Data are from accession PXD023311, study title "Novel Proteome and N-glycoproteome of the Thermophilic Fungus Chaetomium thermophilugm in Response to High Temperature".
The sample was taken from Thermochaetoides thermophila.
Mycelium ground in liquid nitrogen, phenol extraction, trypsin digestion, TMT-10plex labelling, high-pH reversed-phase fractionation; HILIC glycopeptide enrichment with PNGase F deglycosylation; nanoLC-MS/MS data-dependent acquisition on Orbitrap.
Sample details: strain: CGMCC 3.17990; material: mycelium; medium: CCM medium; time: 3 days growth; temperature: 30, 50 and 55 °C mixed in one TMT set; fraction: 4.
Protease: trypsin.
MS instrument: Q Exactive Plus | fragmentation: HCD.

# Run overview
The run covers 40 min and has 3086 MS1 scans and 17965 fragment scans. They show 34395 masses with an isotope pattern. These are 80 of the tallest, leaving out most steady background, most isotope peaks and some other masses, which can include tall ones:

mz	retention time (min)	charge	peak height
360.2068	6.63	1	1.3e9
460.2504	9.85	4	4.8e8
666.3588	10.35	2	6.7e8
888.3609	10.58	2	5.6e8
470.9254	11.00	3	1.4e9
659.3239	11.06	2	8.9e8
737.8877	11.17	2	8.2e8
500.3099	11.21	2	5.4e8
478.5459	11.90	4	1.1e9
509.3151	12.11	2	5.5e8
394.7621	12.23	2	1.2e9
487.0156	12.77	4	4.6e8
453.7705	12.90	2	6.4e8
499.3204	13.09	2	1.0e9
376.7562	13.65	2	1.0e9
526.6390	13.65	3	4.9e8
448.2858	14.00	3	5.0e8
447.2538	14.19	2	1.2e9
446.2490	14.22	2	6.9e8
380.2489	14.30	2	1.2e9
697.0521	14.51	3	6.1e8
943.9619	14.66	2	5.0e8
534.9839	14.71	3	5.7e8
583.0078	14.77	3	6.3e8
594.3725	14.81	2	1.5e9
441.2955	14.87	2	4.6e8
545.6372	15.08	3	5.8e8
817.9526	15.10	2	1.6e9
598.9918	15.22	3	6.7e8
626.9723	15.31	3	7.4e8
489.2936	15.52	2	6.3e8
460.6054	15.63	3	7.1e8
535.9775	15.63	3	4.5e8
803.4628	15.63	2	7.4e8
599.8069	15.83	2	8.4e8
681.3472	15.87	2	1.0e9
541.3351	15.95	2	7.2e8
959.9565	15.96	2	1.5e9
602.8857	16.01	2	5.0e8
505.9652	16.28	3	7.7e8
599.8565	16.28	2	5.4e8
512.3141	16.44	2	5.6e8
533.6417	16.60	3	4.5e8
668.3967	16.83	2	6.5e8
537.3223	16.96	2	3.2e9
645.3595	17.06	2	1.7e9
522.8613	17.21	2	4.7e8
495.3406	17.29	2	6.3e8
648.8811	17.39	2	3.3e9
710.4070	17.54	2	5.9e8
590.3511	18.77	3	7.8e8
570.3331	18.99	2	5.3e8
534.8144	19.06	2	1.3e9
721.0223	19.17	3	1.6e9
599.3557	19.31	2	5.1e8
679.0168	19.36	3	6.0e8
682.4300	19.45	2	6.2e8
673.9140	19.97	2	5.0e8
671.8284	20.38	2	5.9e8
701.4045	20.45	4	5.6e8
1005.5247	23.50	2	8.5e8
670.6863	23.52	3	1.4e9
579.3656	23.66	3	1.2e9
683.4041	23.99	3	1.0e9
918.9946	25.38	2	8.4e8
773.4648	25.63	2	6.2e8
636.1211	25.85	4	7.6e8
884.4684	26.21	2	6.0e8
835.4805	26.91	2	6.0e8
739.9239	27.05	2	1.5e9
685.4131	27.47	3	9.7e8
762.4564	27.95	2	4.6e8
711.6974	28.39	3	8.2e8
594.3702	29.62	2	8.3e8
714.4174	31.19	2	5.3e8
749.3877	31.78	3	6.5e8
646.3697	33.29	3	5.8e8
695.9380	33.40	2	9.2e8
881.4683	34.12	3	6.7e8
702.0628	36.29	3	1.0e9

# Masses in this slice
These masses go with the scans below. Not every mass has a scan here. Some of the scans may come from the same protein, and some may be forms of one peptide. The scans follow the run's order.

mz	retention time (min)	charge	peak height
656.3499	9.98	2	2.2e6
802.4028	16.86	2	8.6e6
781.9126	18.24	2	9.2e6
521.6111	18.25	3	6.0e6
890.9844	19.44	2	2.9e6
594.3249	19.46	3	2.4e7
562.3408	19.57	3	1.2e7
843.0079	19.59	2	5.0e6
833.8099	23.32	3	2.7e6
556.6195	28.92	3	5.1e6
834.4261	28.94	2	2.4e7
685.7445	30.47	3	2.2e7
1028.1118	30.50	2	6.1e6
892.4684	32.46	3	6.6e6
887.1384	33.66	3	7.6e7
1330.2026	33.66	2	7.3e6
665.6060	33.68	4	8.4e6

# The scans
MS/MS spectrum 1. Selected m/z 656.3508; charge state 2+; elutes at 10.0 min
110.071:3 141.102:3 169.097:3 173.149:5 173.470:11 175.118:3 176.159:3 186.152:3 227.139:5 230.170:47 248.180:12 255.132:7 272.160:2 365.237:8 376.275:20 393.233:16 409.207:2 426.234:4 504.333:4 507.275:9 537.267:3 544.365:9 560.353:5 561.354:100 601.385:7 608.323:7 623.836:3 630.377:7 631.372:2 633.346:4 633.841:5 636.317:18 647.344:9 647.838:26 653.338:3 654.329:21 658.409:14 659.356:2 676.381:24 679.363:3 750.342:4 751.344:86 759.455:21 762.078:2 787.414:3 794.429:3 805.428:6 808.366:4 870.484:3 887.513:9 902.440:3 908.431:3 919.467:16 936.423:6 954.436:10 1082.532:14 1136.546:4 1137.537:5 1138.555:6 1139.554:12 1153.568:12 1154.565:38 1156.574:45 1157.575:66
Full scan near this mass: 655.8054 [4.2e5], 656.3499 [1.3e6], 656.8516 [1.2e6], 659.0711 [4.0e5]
Plausible peptides:
#1 (tmt)-YNEN(deam)GQK(tmt)	99%
Protein: Eukaryotic translation initiation factor 3 subunit G (TIF35, G0S5V8, Chaetomium thermophilum)
Fragment ions:
110.071 3 unassigned
141.102 3 unassigned
169.097 3 unassigned
173.149 5 unassigned
173.470 11 unassigned
175.118 3 unassigned
176.159 3 unassigned
186.152 3 unassigned
227.139 5 unassigned
230.170 47 intact tag
248.180 12 unassigned
255.132 7 unassigned
272.160 2 unassigned
365.237 8 a1
376.275 20 y1
393.233 16 b1
409.207 2 unassigned
426.234 4 unassigned
504.333 4 y2
507.275 9 b2
537.267 3 unassigned
544.365 9 unassigned
560.353 5 unassigned
561.354 100 y3
601.385 7 unassigned
608.323 7 a3
623.836 3 unassigned
630.377 7 unassigned
631.372 2 unassigned
633.346 4 unassigned
633.841 5 unassigned
636.317 18 b3
647.344 9 parent-H2O(2+)
647.838 26 parent-NH3(2+)
653.338 3 unassigned
654.329 21 unassigned
658.409 14 unassigned
659.356 2 y4-NH3
676.381 24 y4
679.363 3 unassigned
750.342 4 unassigned
751.344 86 b4
759.455 21 unassigned
762.078 2 unassigned
787.414 3 y5-H2O
794.429 3 unassigned
805.428 6 y5
808.366 4 b5
870.484 3 unassigned
887.513 9 unassigned
902.440 3 y6-NH3
908.431 3 a6
919.467 16 y6
936.423 6 b6
954.436 10 unassigned
1082.532 14 unassigned
1136.546 4 unassigned
1137.537 5 unassigned
1138.555 6 unassigned
1139.554 12 unassigned
1153.568 12 unassigned
1154.565 38 unassigned
1156.574 45 unassigned
1157.575 66 unassigned

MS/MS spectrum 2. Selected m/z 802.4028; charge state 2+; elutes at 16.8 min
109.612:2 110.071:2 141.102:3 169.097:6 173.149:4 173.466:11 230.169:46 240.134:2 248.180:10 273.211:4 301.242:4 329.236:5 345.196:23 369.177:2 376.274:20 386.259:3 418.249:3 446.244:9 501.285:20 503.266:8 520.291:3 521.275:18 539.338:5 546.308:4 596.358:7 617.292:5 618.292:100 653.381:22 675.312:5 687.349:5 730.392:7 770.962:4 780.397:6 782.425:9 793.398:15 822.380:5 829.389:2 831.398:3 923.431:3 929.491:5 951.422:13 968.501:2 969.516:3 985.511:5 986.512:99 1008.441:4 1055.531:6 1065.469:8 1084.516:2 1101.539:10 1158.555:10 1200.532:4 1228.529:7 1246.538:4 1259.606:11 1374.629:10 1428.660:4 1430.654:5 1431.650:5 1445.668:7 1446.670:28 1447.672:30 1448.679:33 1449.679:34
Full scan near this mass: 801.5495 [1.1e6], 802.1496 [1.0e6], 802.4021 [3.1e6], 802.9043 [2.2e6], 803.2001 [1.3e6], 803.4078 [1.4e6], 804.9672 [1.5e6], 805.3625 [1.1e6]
Plausible peptides:
#1 (tmt)-DTGN(deam)GFEGGYK(tmt)	99%
Protein: Meiotically up-regulated protein Msb1/Mug8 domain-containing protein (CTHT_0057410, G0SCJ0, Chaetomium thermophilum)
Fragment ions:
109.612 2 unassigned
110.071 2 unassigned
141.102 3 unassigned
169.097 6 unassigned
173.149 4 unassigned
173.466 11 unassigned
230.169 46 intact tag
240.134 2 unassigned
248.180 10 unassigned
273.211 4 unassigned
301.242 4 unassigned
329.236 5 unassigned
345.196 23 b1
369.177 2 unassigned
376.274 20 y1
386.259 3 unassigned
418.249 3 a2
446.244 9 b2
501.285 20 unassigned
503.266 8 b3
520.291 3 unassigned
521.275 18 unassigned
539.338 5 y2
546.308 4 unassigned
596.358 7 y3
617.292 5 unassigned
618.292 100 b4
653.381 22 y4
675.312 5 b5
687.349 5 unassigned
730.392 7 unassigned
770.962 4 unassigned
780.397 6 unassigned
782.425 9 y5
793.398 15 parent-H2O(2+)
822.380 5 b6
829.389 2 unassigned
831.398 3 unassigned
923.431 3 a7
929.491 5 y6
951.422 13 b7
968.501 2 y7-H2O
969.516 3 unassigned
985.511 5 unassigned
986.512 99 y7
1008.441 4 b8
1055.531 6 unassigned
1065.469 8 b9
1084.516 2 y8-NH3
1101.539 10 y8
1158.555 10 y9
1200.532 4 a10
1228.529 7 b10
1246.538 4 unassigned
1259.606 11 y10
1374.629 10 unassigned
1428.660 4 unassigned
1430.654 5 unassigned
1431.650 5 unassigned
1445.668 7 unassigned
1446.670 28 unassigned
1447.672 30 unassigned
1448.679 33 unassigned
1449.679 34 unassigned

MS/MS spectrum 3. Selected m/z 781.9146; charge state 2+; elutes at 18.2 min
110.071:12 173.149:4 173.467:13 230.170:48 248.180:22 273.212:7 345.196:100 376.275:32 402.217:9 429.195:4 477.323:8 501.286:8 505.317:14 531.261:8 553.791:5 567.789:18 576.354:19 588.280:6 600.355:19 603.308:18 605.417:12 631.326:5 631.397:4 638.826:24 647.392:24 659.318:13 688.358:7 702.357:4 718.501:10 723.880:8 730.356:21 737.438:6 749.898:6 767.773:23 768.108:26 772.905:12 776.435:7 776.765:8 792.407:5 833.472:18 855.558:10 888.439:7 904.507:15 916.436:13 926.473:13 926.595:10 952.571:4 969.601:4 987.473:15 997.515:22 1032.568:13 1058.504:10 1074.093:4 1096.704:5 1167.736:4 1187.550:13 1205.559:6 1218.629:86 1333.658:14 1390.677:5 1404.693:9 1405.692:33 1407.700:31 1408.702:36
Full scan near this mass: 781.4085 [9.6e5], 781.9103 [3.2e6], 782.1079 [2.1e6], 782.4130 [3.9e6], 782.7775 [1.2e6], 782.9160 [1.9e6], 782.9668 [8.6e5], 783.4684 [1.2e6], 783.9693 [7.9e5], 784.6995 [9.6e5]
Plausible peptides:
#1 (tmt)-N(deam)GEGAAWAAEK(tmt)	99%
Protein: Putative phosphatidylinositol transporter protein (CTHT_0017550, G0S2K5, Chaetomium thermophilum)
Fragment ions:
110.071 12 unassigned
173.149 4 unassigned
173.467 13 unassigned
230.170 48 intact tag
248.180 22 unassigned
273.212 7 unassigned
345.196 100 b1
376.275 32 y1
402.217 9 b2
429.195 4 unassigned
477.323 8 unassigned
501.286 8 unassigned
505.317 14 y2
531.261 8 b3
553.791 5 unassigned
567.789 18 unassigned
576.354 19 y3
588.280 6 b4
600.355 19 unassigned
603.308 18 unassigned
605.417 12 unassigned
631.326 5 a5
631.397 4 unassigned
638.826 24 unassigned
647.392 24 y4
659.318 13 b5
688.358 7 unassigned
702.357 4 a6
718.501 10 unassigned
723.880 8 unassigned
730.356 21 b6
737.438 6 unassigned
749.898 6 unassigned
767.773 23 unassigned
768.108 26 unassigned
772.905 12 parent-H2O(2+)
776.435 7 unassigned
776.765 8 unassigned
792.407 5 unassigned
833.472 18 y5
855.558 10 unassigned
888.439 7 a7
904.507 15 y6
916.436 13 b7
926.473 13 unassigned
926.595 10 unassigned
952.571 4 unassigned
969.601 4 unassigned
987.473 15 b8
997.515 22 unassigned
1032.568 13 y8
1058.504 10 b9
1074.093 4 unassigned
1096.704 5 unassigned
1167.736 4 unassigned
1187.550 13 b10
1205.559 6 unassigned
1218.629 86 y10
1333.658 14 unassigned
1390.677 5 unassigned
1404.693 9 unassigned
1405.692 33 unassigned
1407.700 31 unassigned
1408.702 36 unassigned

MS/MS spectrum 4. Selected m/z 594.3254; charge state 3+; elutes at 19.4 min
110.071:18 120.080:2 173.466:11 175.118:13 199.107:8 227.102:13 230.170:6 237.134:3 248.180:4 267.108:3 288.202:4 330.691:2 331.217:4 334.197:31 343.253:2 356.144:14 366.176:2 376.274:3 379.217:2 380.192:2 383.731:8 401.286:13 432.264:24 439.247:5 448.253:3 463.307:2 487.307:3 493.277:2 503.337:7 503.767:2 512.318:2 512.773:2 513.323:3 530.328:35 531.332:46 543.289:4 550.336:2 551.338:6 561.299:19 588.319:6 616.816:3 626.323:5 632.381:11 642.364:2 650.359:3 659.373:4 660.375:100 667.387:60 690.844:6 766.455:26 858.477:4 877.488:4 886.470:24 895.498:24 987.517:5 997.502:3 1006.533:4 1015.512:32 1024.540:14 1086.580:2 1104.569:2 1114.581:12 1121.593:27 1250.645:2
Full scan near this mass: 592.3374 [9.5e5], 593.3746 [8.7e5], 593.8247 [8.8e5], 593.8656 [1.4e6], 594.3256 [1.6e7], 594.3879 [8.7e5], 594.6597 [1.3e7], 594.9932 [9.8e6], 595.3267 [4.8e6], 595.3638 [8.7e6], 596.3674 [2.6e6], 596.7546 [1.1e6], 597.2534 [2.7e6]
Plausible peptides:
#1 (tmt)-TTVEPEEVHELIR	99%
Protein: Meiotically up-regulated protein Msb1/Mug8 domain-containing protein (CTHT_0057410, G0SCJ0, Chaetomium thermophilum)
Fragment ions:
110.071 18 imm(H)
120.080 2 unassigned
173.466 11 unassigned
175.118 13 y1
199.107 8 EP-CO internal
227.102 13 EP internal
230.170 6 intact tag
237.134 3 VH internal
248.180 4 unassigned
267.108 3 HE internal
288.202 4 y2
330.691 2 unassigned
331.217 4 b1
334.197 31 y5(2+)
343.253 2 unassigned
356.144 14 EPE internal
366.176 2 EVH internal
376.274 3 unassigned
379.217 2 unassigned
380.192 2 HEL internal
383.731 8 y6(2+)
401.286 13 y3
432.264 24 b2
439.247 5 y7-H2O(2+)
448.253 3 y7(2+)
463.307 2 unassigned
487.307 3 unassigned
493.277 2 HELI internal
503.337 7 a3
503.767 2 y8-H2O(2+)
512.318 2 y4-H2O
512.773 2 y8(2+)
513.323 3 b3-H2O
530.328 35 y4
531.332 46 b3
543.289 4 unassigned
550.336 2 unassigned
551.338 6 unassigned
561.299 19 y9(2+)
588.319 6 parent-H2O(3+)
616.816 3 y10-H2O(2+)
626.323 5 b9(2+)
632.381 11 a4
642.364 2 b4-H2O
650.359 3 y5-NH3
659.373 4 unassigned
660.375 100 b4
667.387 60 y5
690.844 6 b10(2+)
766.455 26 y6
858.477 4 a6
877.488 4 y7-H2O
886.470 24 b6
895.498 24 y7
987.517 5 a7
997.502 3 b7-H2O
1006.533 4 y8-H2O
1015.512 32 b7
1024.540 14 y8
1086.580 2 a8
1104.569 2 y9-NH3
1114.581 12 b8
1121.593 27 y9
1250.645 2 y10

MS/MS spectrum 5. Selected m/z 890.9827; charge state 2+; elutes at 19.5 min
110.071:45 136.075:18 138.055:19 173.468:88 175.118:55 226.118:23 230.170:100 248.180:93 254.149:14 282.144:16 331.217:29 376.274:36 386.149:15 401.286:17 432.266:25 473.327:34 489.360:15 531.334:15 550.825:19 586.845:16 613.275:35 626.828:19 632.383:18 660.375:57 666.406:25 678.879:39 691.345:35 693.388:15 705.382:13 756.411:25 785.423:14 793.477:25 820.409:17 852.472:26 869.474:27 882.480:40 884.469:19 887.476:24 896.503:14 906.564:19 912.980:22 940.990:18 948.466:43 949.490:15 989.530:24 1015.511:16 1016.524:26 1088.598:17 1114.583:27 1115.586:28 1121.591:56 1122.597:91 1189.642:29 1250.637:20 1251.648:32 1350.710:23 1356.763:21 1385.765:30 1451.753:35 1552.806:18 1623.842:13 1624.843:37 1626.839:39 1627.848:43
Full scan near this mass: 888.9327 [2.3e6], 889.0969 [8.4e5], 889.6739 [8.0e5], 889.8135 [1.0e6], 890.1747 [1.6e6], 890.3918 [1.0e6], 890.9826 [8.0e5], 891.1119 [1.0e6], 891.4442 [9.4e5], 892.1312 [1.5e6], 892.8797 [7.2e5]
The same neutral mass as scan 4, in a different charge state and at about the same time. The peaks in common include that scan's b3, b4, b7, b8, y1, y3, y9 and y10.
Plausible peptides:
#1 (tmt)-TTVEPEEVHELIR	99%
Protein: Meiotically up-regulated protein Msb1/Mug8 domain-containing protein (CTHT_0057410, G0SCJ0, Chaetomium thermophilum)
Fragment ions:
110.071 45 imm(H)
136.075 18 unassigned
138.055 19 unassigned
173.468 88 unassigned
175.118 55 y1
226.118 23 unassigned
230.170 100 intact tag
248.180 93 unassigned
254.149 14 unassigned
282.144 16 unassigned
331.217 29 b1
376.274 36 unassigned
386.149 15 unassigned
401.286 17 y3
432.266 25 b2
473.327 34 unassigned
489.360 15 unassigned
531.334 15 b3
550.825 19 unassigned
586.845 16 unassigned
613.275 35 unassigned
626.828 19 unassigned
632.383 18 a4
660.375 57 b4
666.406 25 unassigned
678.879 39 unassigned
691.345 35 unassigned
693.388 15 unassigned
705.382 13 unassigned
756.411 25 unassigned
785.423 14 unassigned
793.477 25 unassigned
820.409 17 unassigned
852.472 26 unassigned
869.474 27 unassigned
882.480 40 parent-NH3(2+)
884.469 19 unassigned
887.476 24 unassigned
896.503 14 unassigned
906.564 19 unassigned
912.980 22 unassigned
940.990 18 unassigned
948.466 43 unassigned
949.490 15 unassigned
989.530 24 unassigned
1015.511 16 b7
1016.524 26 unassigned
1088.598 17 unassigned
1114.583 27 b8
1115.586 28 b8+i
1121.591 56 y9
1122.597 91 unassigned
1189.642 29 unassigned
1250.637 20 y10
1251.648 32 b9
1350.710 23 unassigned
1356.763 21 unassigned
1385.765 30 unassigned
1451.753 35 unassigned
1552.806 18 unassigned
1623.842 13 unassigned
1624.843 37 unassigned
1626.839 39 unassigned
1627.848 43 unassigned

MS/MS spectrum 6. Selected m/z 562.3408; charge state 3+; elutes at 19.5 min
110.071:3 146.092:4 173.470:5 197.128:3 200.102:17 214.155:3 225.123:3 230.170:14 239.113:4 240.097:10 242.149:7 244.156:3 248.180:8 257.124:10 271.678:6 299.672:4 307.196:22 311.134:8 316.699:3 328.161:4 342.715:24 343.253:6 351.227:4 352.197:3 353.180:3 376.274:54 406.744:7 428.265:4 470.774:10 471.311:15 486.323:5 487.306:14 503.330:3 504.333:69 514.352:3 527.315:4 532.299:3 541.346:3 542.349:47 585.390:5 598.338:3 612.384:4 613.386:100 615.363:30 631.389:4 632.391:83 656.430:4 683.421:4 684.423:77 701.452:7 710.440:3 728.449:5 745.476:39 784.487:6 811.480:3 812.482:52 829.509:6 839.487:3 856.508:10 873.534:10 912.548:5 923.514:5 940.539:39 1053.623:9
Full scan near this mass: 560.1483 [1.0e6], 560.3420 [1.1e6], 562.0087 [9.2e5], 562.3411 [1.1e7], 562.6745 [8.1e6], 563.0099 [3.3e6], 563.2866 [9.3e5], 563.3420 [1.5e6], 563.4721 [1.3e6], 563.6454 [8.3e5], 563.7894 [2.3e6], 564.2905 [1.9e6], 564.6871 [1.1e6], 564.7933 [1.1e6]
Plausible peptides:
#1 (tmt)-IQAAAQQLQQK(tmt)	99%
Protein: Meiotically up-regulated protein Msb1/Mug8 domain-containing protein (CTHT_0057410, G0SCJ0, Chaetomium thermophilum)
Fragment ions:
110.071 3 unassigned
146.092 4 unassigned
173.470 5 unassigned
197.128 3 unassigned
200.102 17 QA internal
214.155 3 QL-CO internal
225.123 3 unassigned
230.170 14 intact tag
239.113 4 unassigned
240.097 10 unassigned
242.149 7 QL internal
244.156 3 y2-NH3(2+)
248.180 8 unassigned
257.124 10 QQ internal
271.678 6 unassigned
299.672 4 unassigned
307.196 22 unassigned
311.134 8 unassigned
316.699 3 y3(2+)
328.161 4 AQQ internal
342.715 24 unassigned
343.253 6 b1
351.227 4 unassigned
352.197 3 unassigned
353.180 3 unassigned
376.274 54 y1
406.744 7 unassigned
428.265 4 unassigned
470.774 10 unassigned
471.311 15 b2
486.323 5 y2-H2O
487.306 14 y2-NH3
503.330 3 unassigned
504.333 69 y2
514.352 3 a3
527.315 4 unassigned
532.299 3 unassigned
541.346 3 unassigned
542.349 47 b3
585.390 5 a4
598.338 3 unassigned
612.384 4 unassigned
613.386 100 b4
615.363 30 y3-NH3
631.389 4 unassigned
632.391 83 y3
656.430 4 a5
683.421 4 unassigned
684.423 77 b5
701.452 7 unassigned
710.440 3 unassigned
728.449 5 y4-NH3
745.476 39 y4
784.487 6 a6
811.480 3 unassigned
812.482 52 b6
829.509 6 unassigned
839.487 3 unassigned
856.508 10 y5-NH3
873.534 10 y5
912.548 5 a7
923.514 5 b7-NH3
940.539 39 b7
1053.623 9 b8

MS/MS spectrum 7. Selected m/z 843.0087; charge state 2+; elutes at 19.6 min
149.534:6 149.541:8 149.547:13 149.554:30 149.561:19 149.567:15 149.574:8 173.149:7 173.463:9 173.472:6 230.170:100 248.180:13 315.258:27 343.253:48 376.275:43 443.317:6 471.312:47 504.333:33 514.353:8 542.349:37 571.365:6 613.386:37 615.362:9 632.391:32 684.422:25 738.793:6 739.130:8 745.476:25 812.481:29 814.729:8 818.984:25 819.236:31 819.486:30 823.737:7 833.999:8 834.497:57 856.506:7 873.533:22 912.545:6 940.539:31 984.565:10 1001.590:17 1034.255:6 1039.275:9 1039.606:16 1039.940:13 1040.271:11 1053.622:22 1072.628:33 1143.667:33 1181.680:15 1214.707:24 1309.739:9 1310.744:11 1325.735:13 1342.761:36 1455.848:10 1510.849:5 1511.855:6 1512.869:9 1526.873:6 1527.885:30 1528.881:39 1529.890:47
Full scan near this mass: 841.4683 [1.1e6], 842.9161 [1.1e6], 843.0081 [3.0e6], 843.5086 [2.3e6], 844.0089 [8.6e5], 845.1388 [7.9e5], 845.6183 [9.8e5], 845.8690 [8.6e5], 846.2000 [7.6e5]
Same neutral mass as scan 6, in a different charge state and at about the same time. Recurring here: that scan's b6, b7, b8, y1, y2, y3, y4 and y5.
Plausible peptides:
#1 (tmt)-IQAAAQQLQQK(tmt)	99%
Protein: Meiotically up-regulated protein Msb1/Mug8 domain-containing protein (CTHT_0057410, G0SCJ0, Chaetomium thermophilum)
Fragment ions:
149.534 6 unassigned
149.541 8 unassigned
149.547 13 unassigned
149.554 30 unassigned
149.561 19 unassigned
149.567 15 unassigned
149.574 8 unassigned
173.149 7 unassigned
173.463 9 unassigned
173.472 6 unassigned
230.170 100 intact tag
248.180 13 unassigned
315.258 27 a1
343.253 48 b1
376.275 43 y1
443.317 6 a2
471.312 47 b2
504.333 33 y2
514.353 8 a3
542.349 37 b3
571.365 6 unassigned
613.386 37 b4
615.362 9 y3-NH3
632.391 32 y3
684.422 25 b5
738.793 6 unassigned
739.130 8 unassigned
745.476 25 y4
812.481 29 b6
814.729 8 unassigned
818.984 25 unassigned
819.236 31 unassigned
819.486 30 unassigned
823.737 7 unassigned
833.999 8 parent-H2O(2+)
834.497 57 parent-NH3(2+)
856.506 7 y5-NH3
873.533 22 y5
912.545 6 a7
940.539 31 b7
984.565 10 y6-NH3
1001.590 17 y6
1034.255 6 unassigned
1039.275 9 unassigned
1039.606 16 unassigned
1039.940 13 unassigned
1040.271 11 unassigned
1053.622 22 b8
1072.628 33 y7
1143.667 33 y8
1181.680 15 b9
1214.707 24 y9
1309.739 9 b10
1310.744 11 b10+i
1325.735 13 y10-NH3
1342.761 36 y10
1455.848 10 unassigned
1510.849 5 unassigned
1511.855 6 unassigned
1512.869 9 unassigned
1526.873 6 unassigned
1527.885 30 unassigned
1528.881 39 unassigned
1529.890 47 unassigned

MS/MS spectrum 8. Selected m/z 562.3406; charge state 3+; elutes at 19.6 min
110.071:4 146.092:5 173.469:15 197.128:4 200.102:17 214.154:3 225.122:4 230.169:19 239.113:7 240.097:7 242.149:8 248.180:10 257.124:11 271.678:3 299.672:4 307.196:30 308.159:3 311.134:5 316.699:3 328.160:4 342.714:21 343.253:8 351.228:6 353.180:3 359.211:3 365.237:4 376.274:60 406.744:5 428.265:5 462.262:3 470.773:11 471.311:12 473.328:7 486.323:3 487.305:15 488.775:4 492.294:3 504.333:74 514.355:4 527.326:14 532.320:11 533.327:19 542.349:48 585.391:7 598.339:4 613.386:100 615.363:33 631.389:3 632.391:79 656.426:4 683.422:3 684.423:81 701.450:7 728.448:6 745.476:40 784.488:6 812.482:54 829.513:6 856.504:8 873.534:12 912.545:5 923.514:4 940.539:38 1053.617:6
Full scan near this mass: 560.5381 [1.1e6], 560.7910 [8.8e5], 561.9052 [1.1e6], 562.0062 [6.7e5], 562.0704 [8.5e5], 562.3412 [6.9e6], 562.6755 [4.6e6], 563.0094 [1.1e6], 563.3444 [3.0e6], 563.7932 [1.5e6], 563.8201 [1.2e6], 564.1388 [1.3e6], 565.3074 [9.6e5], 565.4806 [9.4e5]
The same precursor as scan 6 and at about the same time. The peaks in common include scan 6's b7, b8, y1, y2, y3, y3(2+), y4 and y5.
Plausible peptides:
#1 (tmt)-IQAAAQQLQQK(tmt)	99%
Protein: Meiotically up-regulated protein Msb1/Mug8 domain-containing protein (CTHT_0057410, G0SCJ0, Chaetomium thermophilum)
Fragment ions:
110.071 4 unassigned
146.092 5 unassigned
173.469 15 unassigned
197.128 4 unassigned
200.102 17 QA internal
214.154 3 QL-CO internal
225.122 4 unassigned
230.169 19 intact tag
239.113 7 unassigned
240.097 7 unassigned
242.149 8 QL internal
248.180 10 unassigned
257.124 11 QQ internal
271.678 3 unassigned
299.672 4 unassigned
307.196 30 unassigned
308.159 3 unassigned
311.134 5 unassigned
316.699 3 y3(2+)
328.160 4 AQQ internal
342.714 21 unassigned
343.253 8 b1
351.228 6 unassigned
353.180 3 unassigned
359.211 3 unassigned
365.237 4 unassigned
376.274 60 y1
406.744 5 unassigned
428.265 5 unassigned
462.262 3 unassigned
470.773 11 unassigned
471.311 12 b2
473.328 7 unassigned
486.323 3 y2-H2O
487.305 15 y2-NH3
488.775 4 unassigned
492.294 3 unassigned
504.333 74 y2
514.355 4 a3
527.326 14 unassigned
532.320 11 unassigned
533.327 19 unassigned
542.349 48 b3
585.391 7 a4
598.339 4 unassigned
613.386 100 b4
615.363 33 y3-NH3
631.389 3 unassigned
632.391 79 y3
656.426 4 a5
683.422 3 unassigned
684.423 81 b5
701.450 7 unassigned
728.448 6 y4-NH3
745.476 40 y4
784.488 6 a6
812.482 54 b6
829.513 6 unassigned
856.504 8 y5-NH3
873.534 12 y5
912.545 5 a7
923.514 4 b7-NH3
940.539 38 b7
1053.617 6 b8

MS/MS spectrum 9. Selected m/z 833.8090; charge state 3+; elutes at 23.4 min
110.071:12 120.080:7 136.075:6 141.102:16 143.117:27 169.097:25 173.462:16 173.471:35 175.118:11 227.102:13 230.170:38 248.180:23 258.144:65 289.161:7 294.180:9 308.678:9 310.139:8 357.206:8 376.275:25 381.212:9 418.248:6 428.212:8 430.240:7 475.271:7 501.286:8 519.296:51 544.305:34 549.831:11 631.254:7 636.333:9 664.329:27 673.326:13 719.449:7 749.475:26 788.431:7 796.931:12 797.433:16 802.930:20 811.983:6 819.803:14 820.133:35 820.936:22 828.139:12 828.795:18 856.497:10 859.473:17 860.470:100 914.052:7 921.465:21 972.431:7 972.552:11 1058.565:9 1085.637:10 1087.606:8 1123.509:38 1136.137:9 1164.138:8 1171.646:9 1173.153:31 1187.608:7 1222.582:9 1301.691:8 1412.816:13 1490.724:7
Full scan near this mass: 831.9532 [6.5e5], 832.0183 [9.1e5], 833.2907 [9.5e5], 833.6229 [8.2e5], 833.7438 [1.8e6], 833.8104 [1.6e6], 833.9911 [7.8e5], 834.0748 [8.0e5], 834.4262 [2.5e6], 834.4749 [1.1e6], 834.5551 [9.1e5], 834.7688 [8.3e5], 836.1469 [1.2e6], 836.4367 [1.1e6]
Plausible peptides:
#1 (tmt)-EATTGVALIIVDK(tmt)PTGE(cam)NR	35%
Protein: Ribokinase (CTHT_0030580, G0S3T6, Chaetomium thermophilum), if the peptide is right
Fragment ions:
110.071 12 unassigned
120.080 7 unassigned
136.075 6 unassigned
141.102 16 unassigned
143.117 27 unassigned
169.097 25 unassigned
173.462 16 unassigned
173.471 35 unassigned
175.118 11 y1
227.102 13 unassigned
230.170 38 intact tag
248.180 23 unassigned
258.144 65 unassigned
289.161 7 y2
294.180 9 unassigned
308.678 9 unassigned
310.139 8 unassigned
357.206 8 unassigned
376.275 25 unassigned
381.212 9 unassigned
418.248 6 unassigned
428.212 8 unassigned
430.240 7 unassigned
475.271 7 unassigned
501.286 8 unassigned
519.296 51 unassigned
544.305 34 y7(2+)
549.831 11 unassigned
631.254 7 unassigned
636.333 9 unassigned
664.329 27 unassigned
673.326 13 unassigned
719.449 7 unassigned
749.475 26 unassigned
788.431 7 b6
796.931 12 unassigned
797.433 16 unassigned
802.930 20 unassigned
811.983 6 unassigned
819.803 14 unassigned
820.133 35 unassigned
820.936 22 unassigned
828.139 12 parent-NH3(3+)
828.795 18 unassigned
856.497 10 y13(2+)
859.473 17 b7
860.470 100 unassigned
914.052 7 unassigned
921.465 21 unassigned
972.431 7 unassigned
972.552 11 b8
1058.565 9 unassigned
1085.637 10 b9
1087.606 8 y7
1123.509 38 unassigned
1136.137 9 unassigned
1164.138 8 unassigned
1171.646 9 unassigned
1173.153 31 unassigned
1187.608 7 unassigned
1222.582 9 unassigned
1301.691 8 y9
1412.816 13 b12
1490.724 7 unassigned

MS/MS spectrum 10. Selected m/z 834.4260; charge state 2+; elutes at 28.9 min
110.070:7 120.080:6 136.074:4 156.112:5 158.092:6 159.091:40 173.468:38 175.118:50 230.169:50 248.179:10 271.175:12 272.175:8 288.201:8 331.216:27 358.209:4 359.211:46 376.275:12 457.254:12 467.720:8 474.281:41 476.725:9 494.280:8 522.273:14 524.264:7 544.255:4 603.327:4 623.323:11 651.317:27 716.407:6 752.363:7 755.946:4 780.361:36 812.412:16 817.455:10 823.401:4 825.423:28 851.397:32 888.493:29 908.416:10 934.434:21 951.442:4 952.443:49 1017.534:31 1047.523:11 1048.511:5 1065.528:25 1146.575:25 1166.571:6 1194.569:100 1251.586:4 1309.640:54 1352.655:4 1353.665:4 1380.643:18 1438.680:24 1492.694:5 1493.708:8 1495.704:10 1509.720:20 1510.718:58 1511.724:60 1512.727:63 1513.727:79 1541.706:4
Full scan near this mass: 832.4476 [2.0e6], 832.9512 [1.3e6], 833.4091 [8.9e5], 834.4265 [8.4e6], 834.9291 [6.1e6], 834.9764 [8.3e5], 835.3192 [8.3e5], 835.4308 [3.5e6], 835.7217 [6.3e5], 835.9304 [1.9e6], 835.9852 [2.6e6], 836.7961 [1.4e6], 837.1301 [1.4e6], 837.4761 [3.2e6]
Plausible peptides:
#1 (tmt)-EYEEATLEWIR	99%
Protein: Putative phosphatidylinositol transporter protein (CTHT_0017550, G0S2K5, Chaetomium thermophilum)
Fragment ions:
110.070 7 unassigned
120.080 6 unassigned
136.074 4 imm(Y)
156.112 5 unassigned
158.092 6 y1-NH3
159.091 40 imm(W)
173.468 38 unassigned
175.118 50 y1
230.169 50 intact tag
248.179 10 unassigned
271.175 12 y2-NH3
272.175 8 unassigned
288.201 8 y2
331.216 27 a1
358.209 4 unassigned
359.211 46 b1
376.275 12 unassigned
457.254 12 y3-NH3
467.720 8 unassigned
474.281 41 y3
476.725 9 unassigned
494.280 8 a2
522.273 14 b2
524.264 7 unassigned
544.255 4 unassigned
603.327 4 y4
623.323 11 a3
651.317 27 b3
716.407 6 y5
752.363 7 a4
755.946 4 unassigned
780.361 36 b4
812.412 16 unassigned
817.455 10 y6
823.401 4 a5
825.423 28 parent-H2O(2+)
851.397 32 b5
888.493 29 y7
908.416 10 unassigned
934.434 21 b6-H2O
951.442 4 unassigned
952.443 49 b6
1017.534 31 y8
1047.523 11 b7-H2O
1048.511 5 unassigned
1065.528 25 b7
1146.575 25 y9
1166.571 6 a8
1194.569 100 b8
1251.586 4 unassigned
1309.640 54 y10
1352.655 4 a9
1353.665 4 a9+i
1380.643 18 b9
1438.680 24 unassigned
1492.694 5 unassigned
1493.708 8 unassigned
1495.704 10 unassigned
1509.720 20 unassigned
1510.718 58 unassigned
1511.724 60 unassigned
1512.727 63 unassigned
1513.727 79 unassigned
1541.706 4 unassigned

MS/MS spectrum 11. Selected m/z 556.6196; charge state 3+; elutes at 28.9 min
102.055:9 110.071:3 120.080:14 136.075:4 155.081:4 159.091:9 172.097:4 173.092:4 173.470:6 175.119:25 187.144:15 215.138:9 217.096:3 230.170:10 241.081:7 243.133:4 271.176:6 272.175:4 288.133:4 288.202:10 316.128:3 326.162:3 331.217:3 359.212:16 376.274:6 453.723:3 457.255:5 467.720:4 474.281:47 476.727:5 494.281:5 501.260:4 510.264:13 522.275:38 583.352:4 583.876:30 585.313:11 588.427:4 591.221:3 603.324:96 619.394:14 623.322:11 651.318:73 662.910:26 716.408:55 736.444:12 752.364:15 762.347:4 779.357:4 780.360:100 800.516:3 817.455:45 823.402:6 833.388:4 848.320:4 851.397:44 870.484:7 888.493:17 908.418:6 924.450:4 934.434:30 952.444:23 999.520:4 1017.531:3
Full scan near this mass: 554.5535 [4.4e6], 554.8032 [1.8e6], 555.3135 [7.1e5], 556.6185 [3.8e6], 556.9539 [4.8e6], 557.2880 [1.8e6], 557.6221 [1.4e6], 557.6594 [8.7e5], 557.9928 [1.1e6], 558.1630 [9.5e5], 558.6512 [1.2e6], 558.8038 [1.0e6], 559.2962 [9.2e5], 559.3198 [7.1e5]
The same neutral mass as scan 10, at another charge and at about the same time. Shared peaks include that scan's y1, y2, y3, y4, y5, y6, y7 and y8.
Plausible peptides:
#1 (tmt)-EYEEATLEWIR	99%
Protein: Putative phosphatidylinositol transporter protein (CTHT_0017550, G0S2K5, Chaetomium thermophilum)
Fragment ions:
102.055 9 imm(E)
110.071 3 unassigned
120.080 14 unassigned
136.075 4 imm(Y)
155.081 4 AT-H2O internal
159.091 9 imm(W)
172.097 4 unassigned
173.092 4 AT internal
173.470 6 unassigned
175.119 25 y1
187.144 15 TL-CO internal
215.138 9 TL internal
217.096 3 unassigned
230.170 10 intact tag
241.081 7 unassigned
243.133 4 LE internal
271.176 6 y2-NH3
272.175 4 unassigned
288.133 4 EW-CO internal
288.202 10 y2
316.128 3 EW internal
326.162 3 unassigned
331.217 3 a1
359.212 16 b1
376.274 6 unassigned
453.723 3 unassigned
457.255 5 y3-NH3
467.720 4 unassigned
474.281 47 y3
476.727 5 unassigned
494.281 5 a2
501.260 4 unassigned
510.264 13 unassigned
522.275 38 b2
583.352 4 unassigned
583.876 30 unassigned
585.313 11 y4-H2O
588.427 4 unassigned
591.221 3 unassigned
603.324 96 y4
619.394 14 unassigned
623.322 11 a3
651.318 73 b3
662.910 26 unassigned
716.408 55 y5
736.444 12 unassigned
752.364 15 a4
762.347 4 b4-H2O
779.357 4 unassigned
780.360 100 b4
800.516 3 unassigned
817.455 45 y6
823.402 6 a5
833.388 4 b5-H2O
848.320 4 unassigned
851.397 44 b5
870.484 7 y7-H2O
888.493 17 y7
908.418 6 unassigned
924.450 4 a6
934.434 30 b6-H2O
952.444 23 b6
999.520 4 y8-H2O
1017.531 3 y8

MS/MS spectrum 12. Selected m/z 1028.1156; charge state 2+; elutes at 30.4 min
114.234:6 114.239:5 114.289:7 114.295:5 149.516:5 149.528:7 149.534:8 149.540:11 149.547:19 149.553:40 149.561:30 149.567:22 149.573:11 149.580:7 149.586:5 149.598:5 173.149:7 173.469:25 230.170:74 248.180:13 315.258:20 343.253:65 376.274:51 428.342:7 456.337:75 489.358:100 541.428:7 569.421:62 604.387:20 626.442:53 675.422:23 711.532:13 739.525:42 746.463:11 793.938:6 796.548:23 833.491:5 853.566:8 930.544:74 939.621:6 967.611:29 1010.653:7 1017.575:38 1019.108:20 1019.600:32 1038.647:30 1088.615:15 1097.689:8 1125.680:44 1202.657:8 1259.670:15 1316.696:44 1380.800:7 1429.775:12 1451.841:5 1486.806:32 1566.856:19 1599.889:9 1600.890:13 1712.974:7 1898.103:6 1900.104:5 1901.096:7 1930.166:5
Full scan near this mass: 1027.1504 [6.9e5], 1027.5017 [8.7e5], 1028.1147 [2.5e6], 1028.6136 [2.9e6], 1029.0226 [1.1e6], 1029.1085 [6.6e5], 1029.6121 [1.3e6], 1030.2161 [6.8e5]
Plausible peptides:
#1 (tmt)-LLLGLGGNASPSAADIK(tmt)	99%
Protein: 60S acidic ribosomal protein P2-like protein (CTHT_0009060, G0S079, Chaetomium thermophilum)
Fragment ions:
114.234 6 unassigned
114.239 5 unassigned
114.289 7 unassigned
114.295 5 unassigned
149.516 5 unassigned
149.528 7 unassigned
149.534 8 unassigned
149.540 11 unassigned
149.547 19 unassigned
149.553 40 unassigned
149.561 30 unassigned
149.567 22 unassigned
149.573 11 unassigned
149.580 7 unassigned
149.586 5 unassigned
149.598 5 unassigned
173.149 7 unassigned
173.469 25 unassigned
230.170 74 intact tag
248.180 13 unassigned
315.258 20 a1
343.253 65 b1
376.274 51 y1
428.342 7 a2
456.337 75 b2
489.358 100 y2
541.428 7 a3
569.421 62 b3
604.387 20 y3
626.442 53 b4
675.422 23 y4
711.532 13 a5
739.525 42 b5
746.463 11 y5
793.938 6 unassigned
796.548 23 b6
833.491 5 y6
853.566 8 b7
930.544 74 y7
939.621 6 a8
967.611 29 b8
1010.653 7 a9
1017.575 38 y8
1019.108 20 parent-H2O(2+)
1019.600 32 parent-NH3(2+)
1038.647 30 b9
1088.615 15 y9
1097.689 8 a10
1125.680 44 b10
1202.657 8 y10
1259.670 15 y11
1316.696 44 y12
1380.800 7 b13
1429.775 12 y13
1451.841 5 b14
1486.806 32 y14
1566.856 19 b15
1599.889 9 y15
1600.890 13 y15+i
1712.974 7 y16
1898.103 6 unassigned
1900.104 5 unassigned
1901.096 7 unassigned
1930.166 5 unassigned

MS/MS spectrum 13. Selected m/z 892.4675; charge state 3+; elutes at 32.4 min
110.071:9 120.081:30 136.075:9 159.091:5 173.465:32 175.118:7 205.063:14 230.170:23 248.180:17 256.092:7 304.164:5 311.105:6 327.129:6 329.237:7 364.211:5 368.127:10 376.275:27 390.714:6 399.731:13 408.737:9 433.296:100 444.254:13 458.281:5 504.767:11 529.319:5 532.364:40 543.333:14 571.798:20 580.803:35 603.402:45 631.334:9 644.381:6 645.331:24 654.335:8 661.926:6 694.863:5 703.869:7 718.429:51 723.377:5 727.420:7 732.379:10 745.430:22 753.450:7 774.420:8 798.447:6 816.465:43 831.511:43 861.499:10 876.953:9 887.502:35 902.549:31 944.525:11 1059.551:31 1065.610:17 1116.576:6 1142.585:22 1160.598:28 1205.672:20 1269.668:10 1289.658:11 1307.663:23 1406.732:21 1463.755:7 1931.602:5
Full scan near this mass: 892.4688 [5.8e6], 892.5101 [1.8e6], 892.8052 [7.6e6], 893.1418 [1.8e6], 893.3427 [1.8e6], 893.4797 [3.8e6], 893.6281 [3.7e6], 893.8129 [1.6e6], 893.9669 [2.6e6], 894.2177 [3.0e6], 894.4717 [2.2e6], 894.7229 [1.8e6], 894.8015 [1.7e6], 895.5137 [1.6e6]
Plausible peptides:
#1 (tmt)-VVDTTAAGDTFVGM(ox)YALDAVGK(tmt)	99%
Protein: Ribokinase (CTHT_0030580, G0S3T6, Chaetomium thermophilum)
Fragment ions:
110.071 9 unassigned
120.081 30 imm(F)
136.075 9 imm(Y)
159.091 5 unassigned
173.465 32 unassigned
175.118 7 unassigned
205.063 14 GM(ox) internal
230.170 23 intact tag
248.180 17 unassigned
256.092 7 unassigned
304.164 5 FVG internal
311.105 6 M(ox)Y internal
327.129 6 unassigned
329.237 7 b1
364.211 5 unassigned
368.127 10 GM(ox)Y internal
376.275 27 y1
390.714 6 unassigned
399.731 13 unassigned
408.737 9 unassigned
433.296 100 y2
444.254 13 unassigned
458.281 5 unassigned
504.767 11 unassigned
529.319 5 unassigned
532.364 40 y3
543.333 14 b3
571.798 20 unassigned
580.803 35 unassigned
603.402 45 y4
631.334 9 unassigned
644.381 6 b4
645.331 24 unassigned
654.335 8 unassigned
661.926 6 unassigned
694.863 5 unassigned
703.869 7 unassigned
718.429 51 y5
723.377 5 unassigned
727.420 7 b5-H2O
732.379 10 unassigned
745.430 22 b5
753.450 7 unassigned
774.420 8 unassigned
798.447 6 b6-H2O
816.465 43 b6
831.511 43 y6
861.499 10 unassigned
876.953 9 unassigned
887.502 35 b7
902.549 31 y7
944.525 11 b8
1059.551 31 b9
1065.610 17 y8
1116.576 6 unassigned
1142.585 22 b10-H2O
1160.598 28 b10
1205.672 20 y10-CH4SO
1269.668 10 y10
1289.658 11 b11-H2O
1307.663 23 b11
1406.732 21 b12
1463.755 7 b13
1931.602 5 unassigned

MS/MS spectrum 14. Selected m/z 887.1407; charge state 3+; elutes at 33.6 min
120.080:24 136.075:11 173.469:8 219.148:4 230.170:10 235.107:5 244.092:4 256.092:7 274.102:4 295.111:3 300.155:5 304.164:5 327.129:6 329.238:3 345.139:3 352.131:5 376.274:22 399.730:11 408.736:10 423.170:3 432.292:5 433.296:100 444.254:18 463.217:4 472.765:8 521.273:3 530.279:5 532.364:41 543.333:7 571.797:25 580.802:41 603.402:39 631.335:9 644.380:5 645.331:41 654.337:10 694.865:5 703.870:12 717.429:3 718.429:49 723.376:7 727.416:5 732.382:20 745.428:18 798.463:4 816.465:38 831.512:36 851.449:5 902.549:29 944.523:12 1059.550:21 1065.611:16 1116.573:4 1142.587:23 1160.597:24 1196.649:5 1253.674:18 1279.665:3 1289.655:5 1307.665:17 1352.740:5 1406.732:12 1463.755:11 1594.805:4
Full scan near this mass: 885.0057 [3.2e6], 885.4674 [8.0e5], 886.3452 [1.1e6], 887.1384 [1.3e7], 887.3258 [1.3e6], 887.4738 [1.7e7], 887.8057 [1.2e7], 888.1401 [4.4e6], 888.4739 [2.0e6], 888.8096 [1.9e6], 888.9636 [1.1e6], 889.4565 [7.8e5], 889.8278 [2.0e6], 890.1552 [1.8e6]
Relative to scan 13, this peptide measures about 15.98 Da lighter. The peaks in common include scan 13's y1, y2, y3, y4, y5, y6, y7 and y8. Shifted by that mass: scan 13's y10 to 1253.674.
Plausible peptides:
#1 (tmt)-VVDTTAAGDTFVGMYALDAVGK(tmt)	99%
Protein: Ribokinase (CTHT_0030580, G0S3T6, Chaetomium thermophilum)
Fragment ions:
120.080 24 imm(F)
136.075 11 imm(Y)
173.469 8 unassigned
219.148 4 unassigned
230.170 10 intact tag
235.107 5 YA internal
244.092 4 AGD internal
256.092 7 GDT-H2O internal
274.102 4 GDT internal
295.111 3 MY internal
300.155 5 ALD internal
304.164 5 FVG internal
327.129 6 unassigned
329.238 3 b1
345.139 3 AGDT internal
352.131 5 GMY internal
376.274 22 y1
399.730 11 unassigned
408.736 10 unassigned
423.170 3 GMYA internal
432.292 5 unassigned
433.296 100 y2
444.254 18 unassigned
463.217 4 DTFV internal
472.765 8 unassigned
521.273 3 unassigned
530.279 5 unassigned
532.364 41 y3
543.333 7 b3
571.797 25 unassigned
580.802 41 unassigned
603.402 39 y4
631.335 9 unassigned
644.380 5 b4
645.331 41 unassigned
654.337 10 unassigned
694.865 5 unassigned
703.870 12 unassigned
717.429 3 a5
718.429 49 y5
723.376 7 unassigned
727.416 5 b5-H2O
732.382 20 unassigned
745.428 18 b5
798.463 4 unassigned
816.465 38 b6
831.512 36 y6
851.449 5 unassigned
902.549 29 y7
944.523 12 b8
1059.550 21 b9
1065.611 16 y8
1116.573 4 unassigned
1142.587 23 b10-H2O
1160.597 24 b10
1196.649 5 y9
1253.674 18 y10
1279.665 3 a11
1289.655 5 b11-H2O
1307.665 17 b11
1352.740 5 y11
1406.732 12 b12
1463.755 11 b13
1594.805 4 b14

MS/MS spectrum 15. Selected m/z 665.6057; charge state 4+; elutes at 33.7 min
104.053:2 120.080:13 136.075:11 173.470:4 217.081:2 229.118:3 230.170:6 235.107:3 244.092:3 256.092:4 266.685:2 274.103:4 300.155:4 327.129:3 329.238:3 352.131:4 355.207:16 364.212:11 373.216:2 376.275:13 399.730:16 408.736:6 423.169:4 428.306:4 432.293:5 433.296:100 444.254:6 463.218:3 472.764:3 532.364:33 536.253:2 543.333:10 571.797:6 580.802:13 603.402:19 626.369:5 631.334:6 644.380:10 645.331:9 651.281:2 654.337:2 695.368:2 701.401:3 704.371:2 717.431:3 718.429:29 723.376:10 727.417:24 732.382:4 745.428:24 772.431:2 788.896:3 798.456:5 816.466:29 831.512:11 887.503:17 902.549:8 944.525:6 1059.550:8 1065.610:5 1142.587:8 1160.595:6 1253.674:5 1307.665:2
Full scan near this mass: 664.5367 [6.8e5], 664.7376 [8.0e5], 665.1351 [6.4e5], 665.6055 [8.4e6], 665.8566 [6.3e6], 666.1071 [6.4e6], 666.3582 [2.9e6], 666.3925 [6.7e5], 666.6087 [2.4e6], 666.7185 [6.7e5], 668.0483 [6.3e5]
Same neutral mass as scan 14, at another charge and at about the same time. The peaks in common include scan 14's y2, y3, y4, y5, y6, y7, y8 and y10.
Plausible peptides:
#1 (tmt)-VVDTTAAGDTFVGMYALDAVGK(tmt)	99%
Protein: Ribokinase (CTHT_0030580, G0S3T6, Chaetomium thermophilum)
Fragment ions:
104.053 2 imm(M)
120.080 13 imm(F)
136.075 11 imm(Y)
173.470 4 unassigned
217.081 2 DT internal
229.118 3 LD internal
230.170 6 intact tag
235.107 3 YA internal
244.092 3 AGD internal
256.092 4 GDT-H2O internal
266.685 2 y3(2+)
274.103 4 GDT internal
300.155 4 ALD internal
327.129 3 unassigned
329.238 3 b1
352.131 4 GMY internal
355.207 16 unassigned
364.212 11 unassigned
373.216 2 unassigned
376.275 13 y1
399.730 16 unassigned
408.736 6 unassigned
423.169 4 GMYA internal
428.306 4 b2
432.293 5 unassigned
433.296 100 y2
444.254 6 unassigned
463.218 3 DTFV internal
472.764 3 unassigned
532.364 33 y3
536.253 2 unassigned
543.333 10 b3
571.797 6 unassigned
580.802 13 unassigned
603.402 19 y4
626.369 5 b4-H2O
631.334 6 unassigned
644.380 10 b4
645.331 9 unassigned
651.281 2 unassigned
654.337 2 unassigned
695.368 2 unassigned
701.401 3 y5-NH3
704.371 2 unassigned
717.431 3 a5
718.429 29 y5
723.376 10 unassigned
727.417 24 b5-H2O
732.382 4 unassigned
745.428 24 b5
772.431 2 unassigned
788.896 3 unassigned
798.456 5 b6-H2O
816.466 29 b6
831.512 11 y6
887.503 17 b7
902.549 8 y7
944.525 6 b8
1059.550 8 b9
1065.610 5 y8
1142.587 8 b10-H2O
1160.595 6 b10
1253.674 5 y10
1307.665 2 b11

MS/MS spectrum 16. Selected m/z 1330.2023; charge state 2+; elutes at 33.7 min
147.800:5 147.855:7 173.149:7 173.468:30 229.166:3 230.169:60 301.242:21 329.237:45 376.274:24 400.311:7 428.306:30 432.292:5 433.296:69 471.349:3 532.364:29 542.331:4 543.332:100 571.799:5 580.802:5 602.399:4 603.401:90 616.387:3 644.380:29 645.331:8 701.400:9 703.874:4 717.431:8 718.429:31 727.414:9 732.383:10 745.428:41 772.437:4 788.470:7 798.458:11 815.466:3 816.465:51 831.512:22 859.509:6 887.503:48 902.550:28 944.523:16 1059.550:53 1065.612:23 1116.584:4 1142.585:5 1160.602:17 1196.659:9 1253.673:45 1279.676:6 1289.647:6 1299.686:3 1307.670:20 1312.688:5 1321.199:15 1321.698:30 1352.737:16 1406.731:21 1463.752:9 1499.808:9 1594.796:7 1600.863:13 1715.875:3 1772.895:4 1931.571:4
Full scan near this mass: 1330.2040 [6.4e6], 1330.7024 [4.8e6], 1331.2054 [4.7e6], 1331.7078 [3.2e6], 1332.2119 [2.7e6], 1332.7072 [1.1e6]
The same neutral mass as scan 15, at another charge and at about the same time. Shared peaks include that scan's y2, y3, y4, y5, y6, y7, y8 and y10.
Plausible peptides:
#1 (tmt)-VVDTTAAGDTFVGMYALDAVGK(tmt)	99%
Protein: Ribokinase (CTHT_0030580, G0S3T6, Chaetomium thermophilum)
Fragment ions:
147.800 5 unassigned
147.855 7 unassigned
173.149 7 unassigned
173.468 30 unassigned
229.166 3 unassigned
230.169 60 intact tag
301.242 21 a1
329.237 45 b1
376.274 24 y1
400.311 7 a2
428.306 30 b2
432.292 5 unassigned
433.296 69 y2
471.349 3 unassigned
532.364 29 y3
542.331 4 unassigned
543.332 100 b3
571.799 5 unassigned
580.802 5 unassigned
602.399 4 unassigned
603.401 90 y4
616.387 3 a4
644.380 29 b4
645.331 8 unassigned
701.400 9 y5-NH3
703.874 4 unassigned
717.431 8 a5
718.429 31 y5
727.414 9 b5-H2O
732.383 10 unassigned
745.428 41 b5
772.437 4 unassigned
788.470 7 a6
798.458 11 b6-H2O
815.466 3 unassigned
816.465 51 b6
831.512 22 y6
859.509 6 a7
887.503 48 b7
902.550 28 y7
944.523 16 b8
1059.550 53 b9
1065.612 23 y8
1116.584 4 unassigned
1142.585 5 b10-H2O
1160.602 17 b10
1196.659 9 y9
1253.673 45 y10
1279.676 6 a11
1289.647 6 b11-H2O
1299.686 3 unassigned
1307.670 20 b11
1312.688 5 unassigned
1321.199 15 parent-H2O(2+)
1321.698 30 parent-NH3(2+)
1352.737 16 y11
1406.731 21 b12
1463.752 9 b13
1499.808 9 y12
1594.796 7 b14
1600.863 13 y13
1715.875 3 y14
1772.895 4 y15
1931.571 4 unassigned

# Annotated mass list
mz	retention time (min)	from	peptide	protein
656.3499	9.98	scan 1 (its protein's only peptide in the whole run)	(tmt)-YNEN(deam)GQK(tmt)	TIF35 (rests on one peptide)
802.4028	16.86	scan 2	(tmt)-DTGN(deam)GFEGGYK(tmt)	Meiotically up-regulated protein Msb1/Mug8 domain-containing protein (G0SCJ0)
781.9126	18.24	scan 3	(tmt)-N(deam)GEGAAWAAEK(tmt)	Putative phosphatidylinositol transporter protein (G0S2K5)
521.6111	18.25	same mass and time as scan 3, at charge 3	(tmt)-N(deam)GEGAAWAAEK(tmt)	Putative phosphatidylinositol transporter protein (G0S2K5)
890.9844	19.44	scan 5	(tmt)-TTVEPEEVHELIR	Meiotically up-regulated protein Msb1/Mug8 domain-containing protein (G0SCJ0)
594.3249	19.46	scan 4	(tmt)-TTVEPEEVHELIR	Meiotically up-regulated protein Msb1/Mug8 domain-containing protein (G0SCJ0)
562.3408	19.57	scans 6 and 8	(tmt)-IQAAAQQLQQK(tmt)	Meiotically up-regulated protein Msb1/Mug8 domain-containing protein (G0SCJ0)
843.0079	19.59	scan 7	(tmt)-IQAAAQQLQQK(tmt)	Meiotically up-regulated protein Msb1/Mug8 domain-containing protein (G0SCJ0)
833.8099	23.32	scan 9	(tmt)-EATTGVALIIVDK(tmt)PTGE(cam)NR (only a guess)	Ribokinase (G0S3T6), if the peptide is right
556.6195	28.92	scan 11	(tmt)-EYEEATLEWIR	Putative phosphatidylinositol transporter protein (G0S2K5)
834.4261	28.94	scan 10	(tmt)-EYEEATLEWIR	Putative phosphatidylinositol transporter protein (G0S2K5)
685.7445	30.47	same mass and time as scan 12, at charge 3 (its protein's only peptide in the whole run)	(tmt)-LLLGLGGNASPSAADIK(tmt)	60S acidic ribosomal protein P2-like protein (G0S079) (rests on one peptide)
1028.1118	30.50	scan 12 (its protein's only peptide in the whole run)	(tmt)-LLLGLGGNASPSAADIK(tmt)	60S acidic ribosomal protein P2-like protein (G0S079) (rests on one peptide)
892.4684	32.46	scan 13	(tmt)-VVDTTAAGDTFVGM(ox)YALDAVGK(tmt)	Ribokinase (G0S3T6)
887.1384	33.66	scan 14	(tmt)-VVDTTAAGDTFVGMYALDAVGK(tmt)	Ribokinase (G0S3T6)
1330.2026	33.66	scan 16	(tmt)-VVDTTAAGDTFVGMYALDAVGK(tmt)	Ribokinase (G0S3T6)
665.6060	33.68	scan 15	(tmt)-VVDTTAAGDTFVGMYALDAVGK(tmt)	Ribokinase (G0S3T6)

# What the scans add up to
- Scans 2, 4, 5, 6, 7 and 8: 3 peptides of Meiotically up-regulated protein Msb1/Mug8 domain-containing protein (CTHT_0057410, G0SCJ0, Chaetomium thermophilum). These scans cover residues 40-52, 207-217 and 586-596 of its 1063 residues.
- Scans 3, 10 and 11: 2 peptides of Putative phosphatidylinositol transporter protein (CTHT_0017550, G0S2K5, Chaetomium thermophilum). These scans cover residues 178-188 and 390-400 of its 494 residues.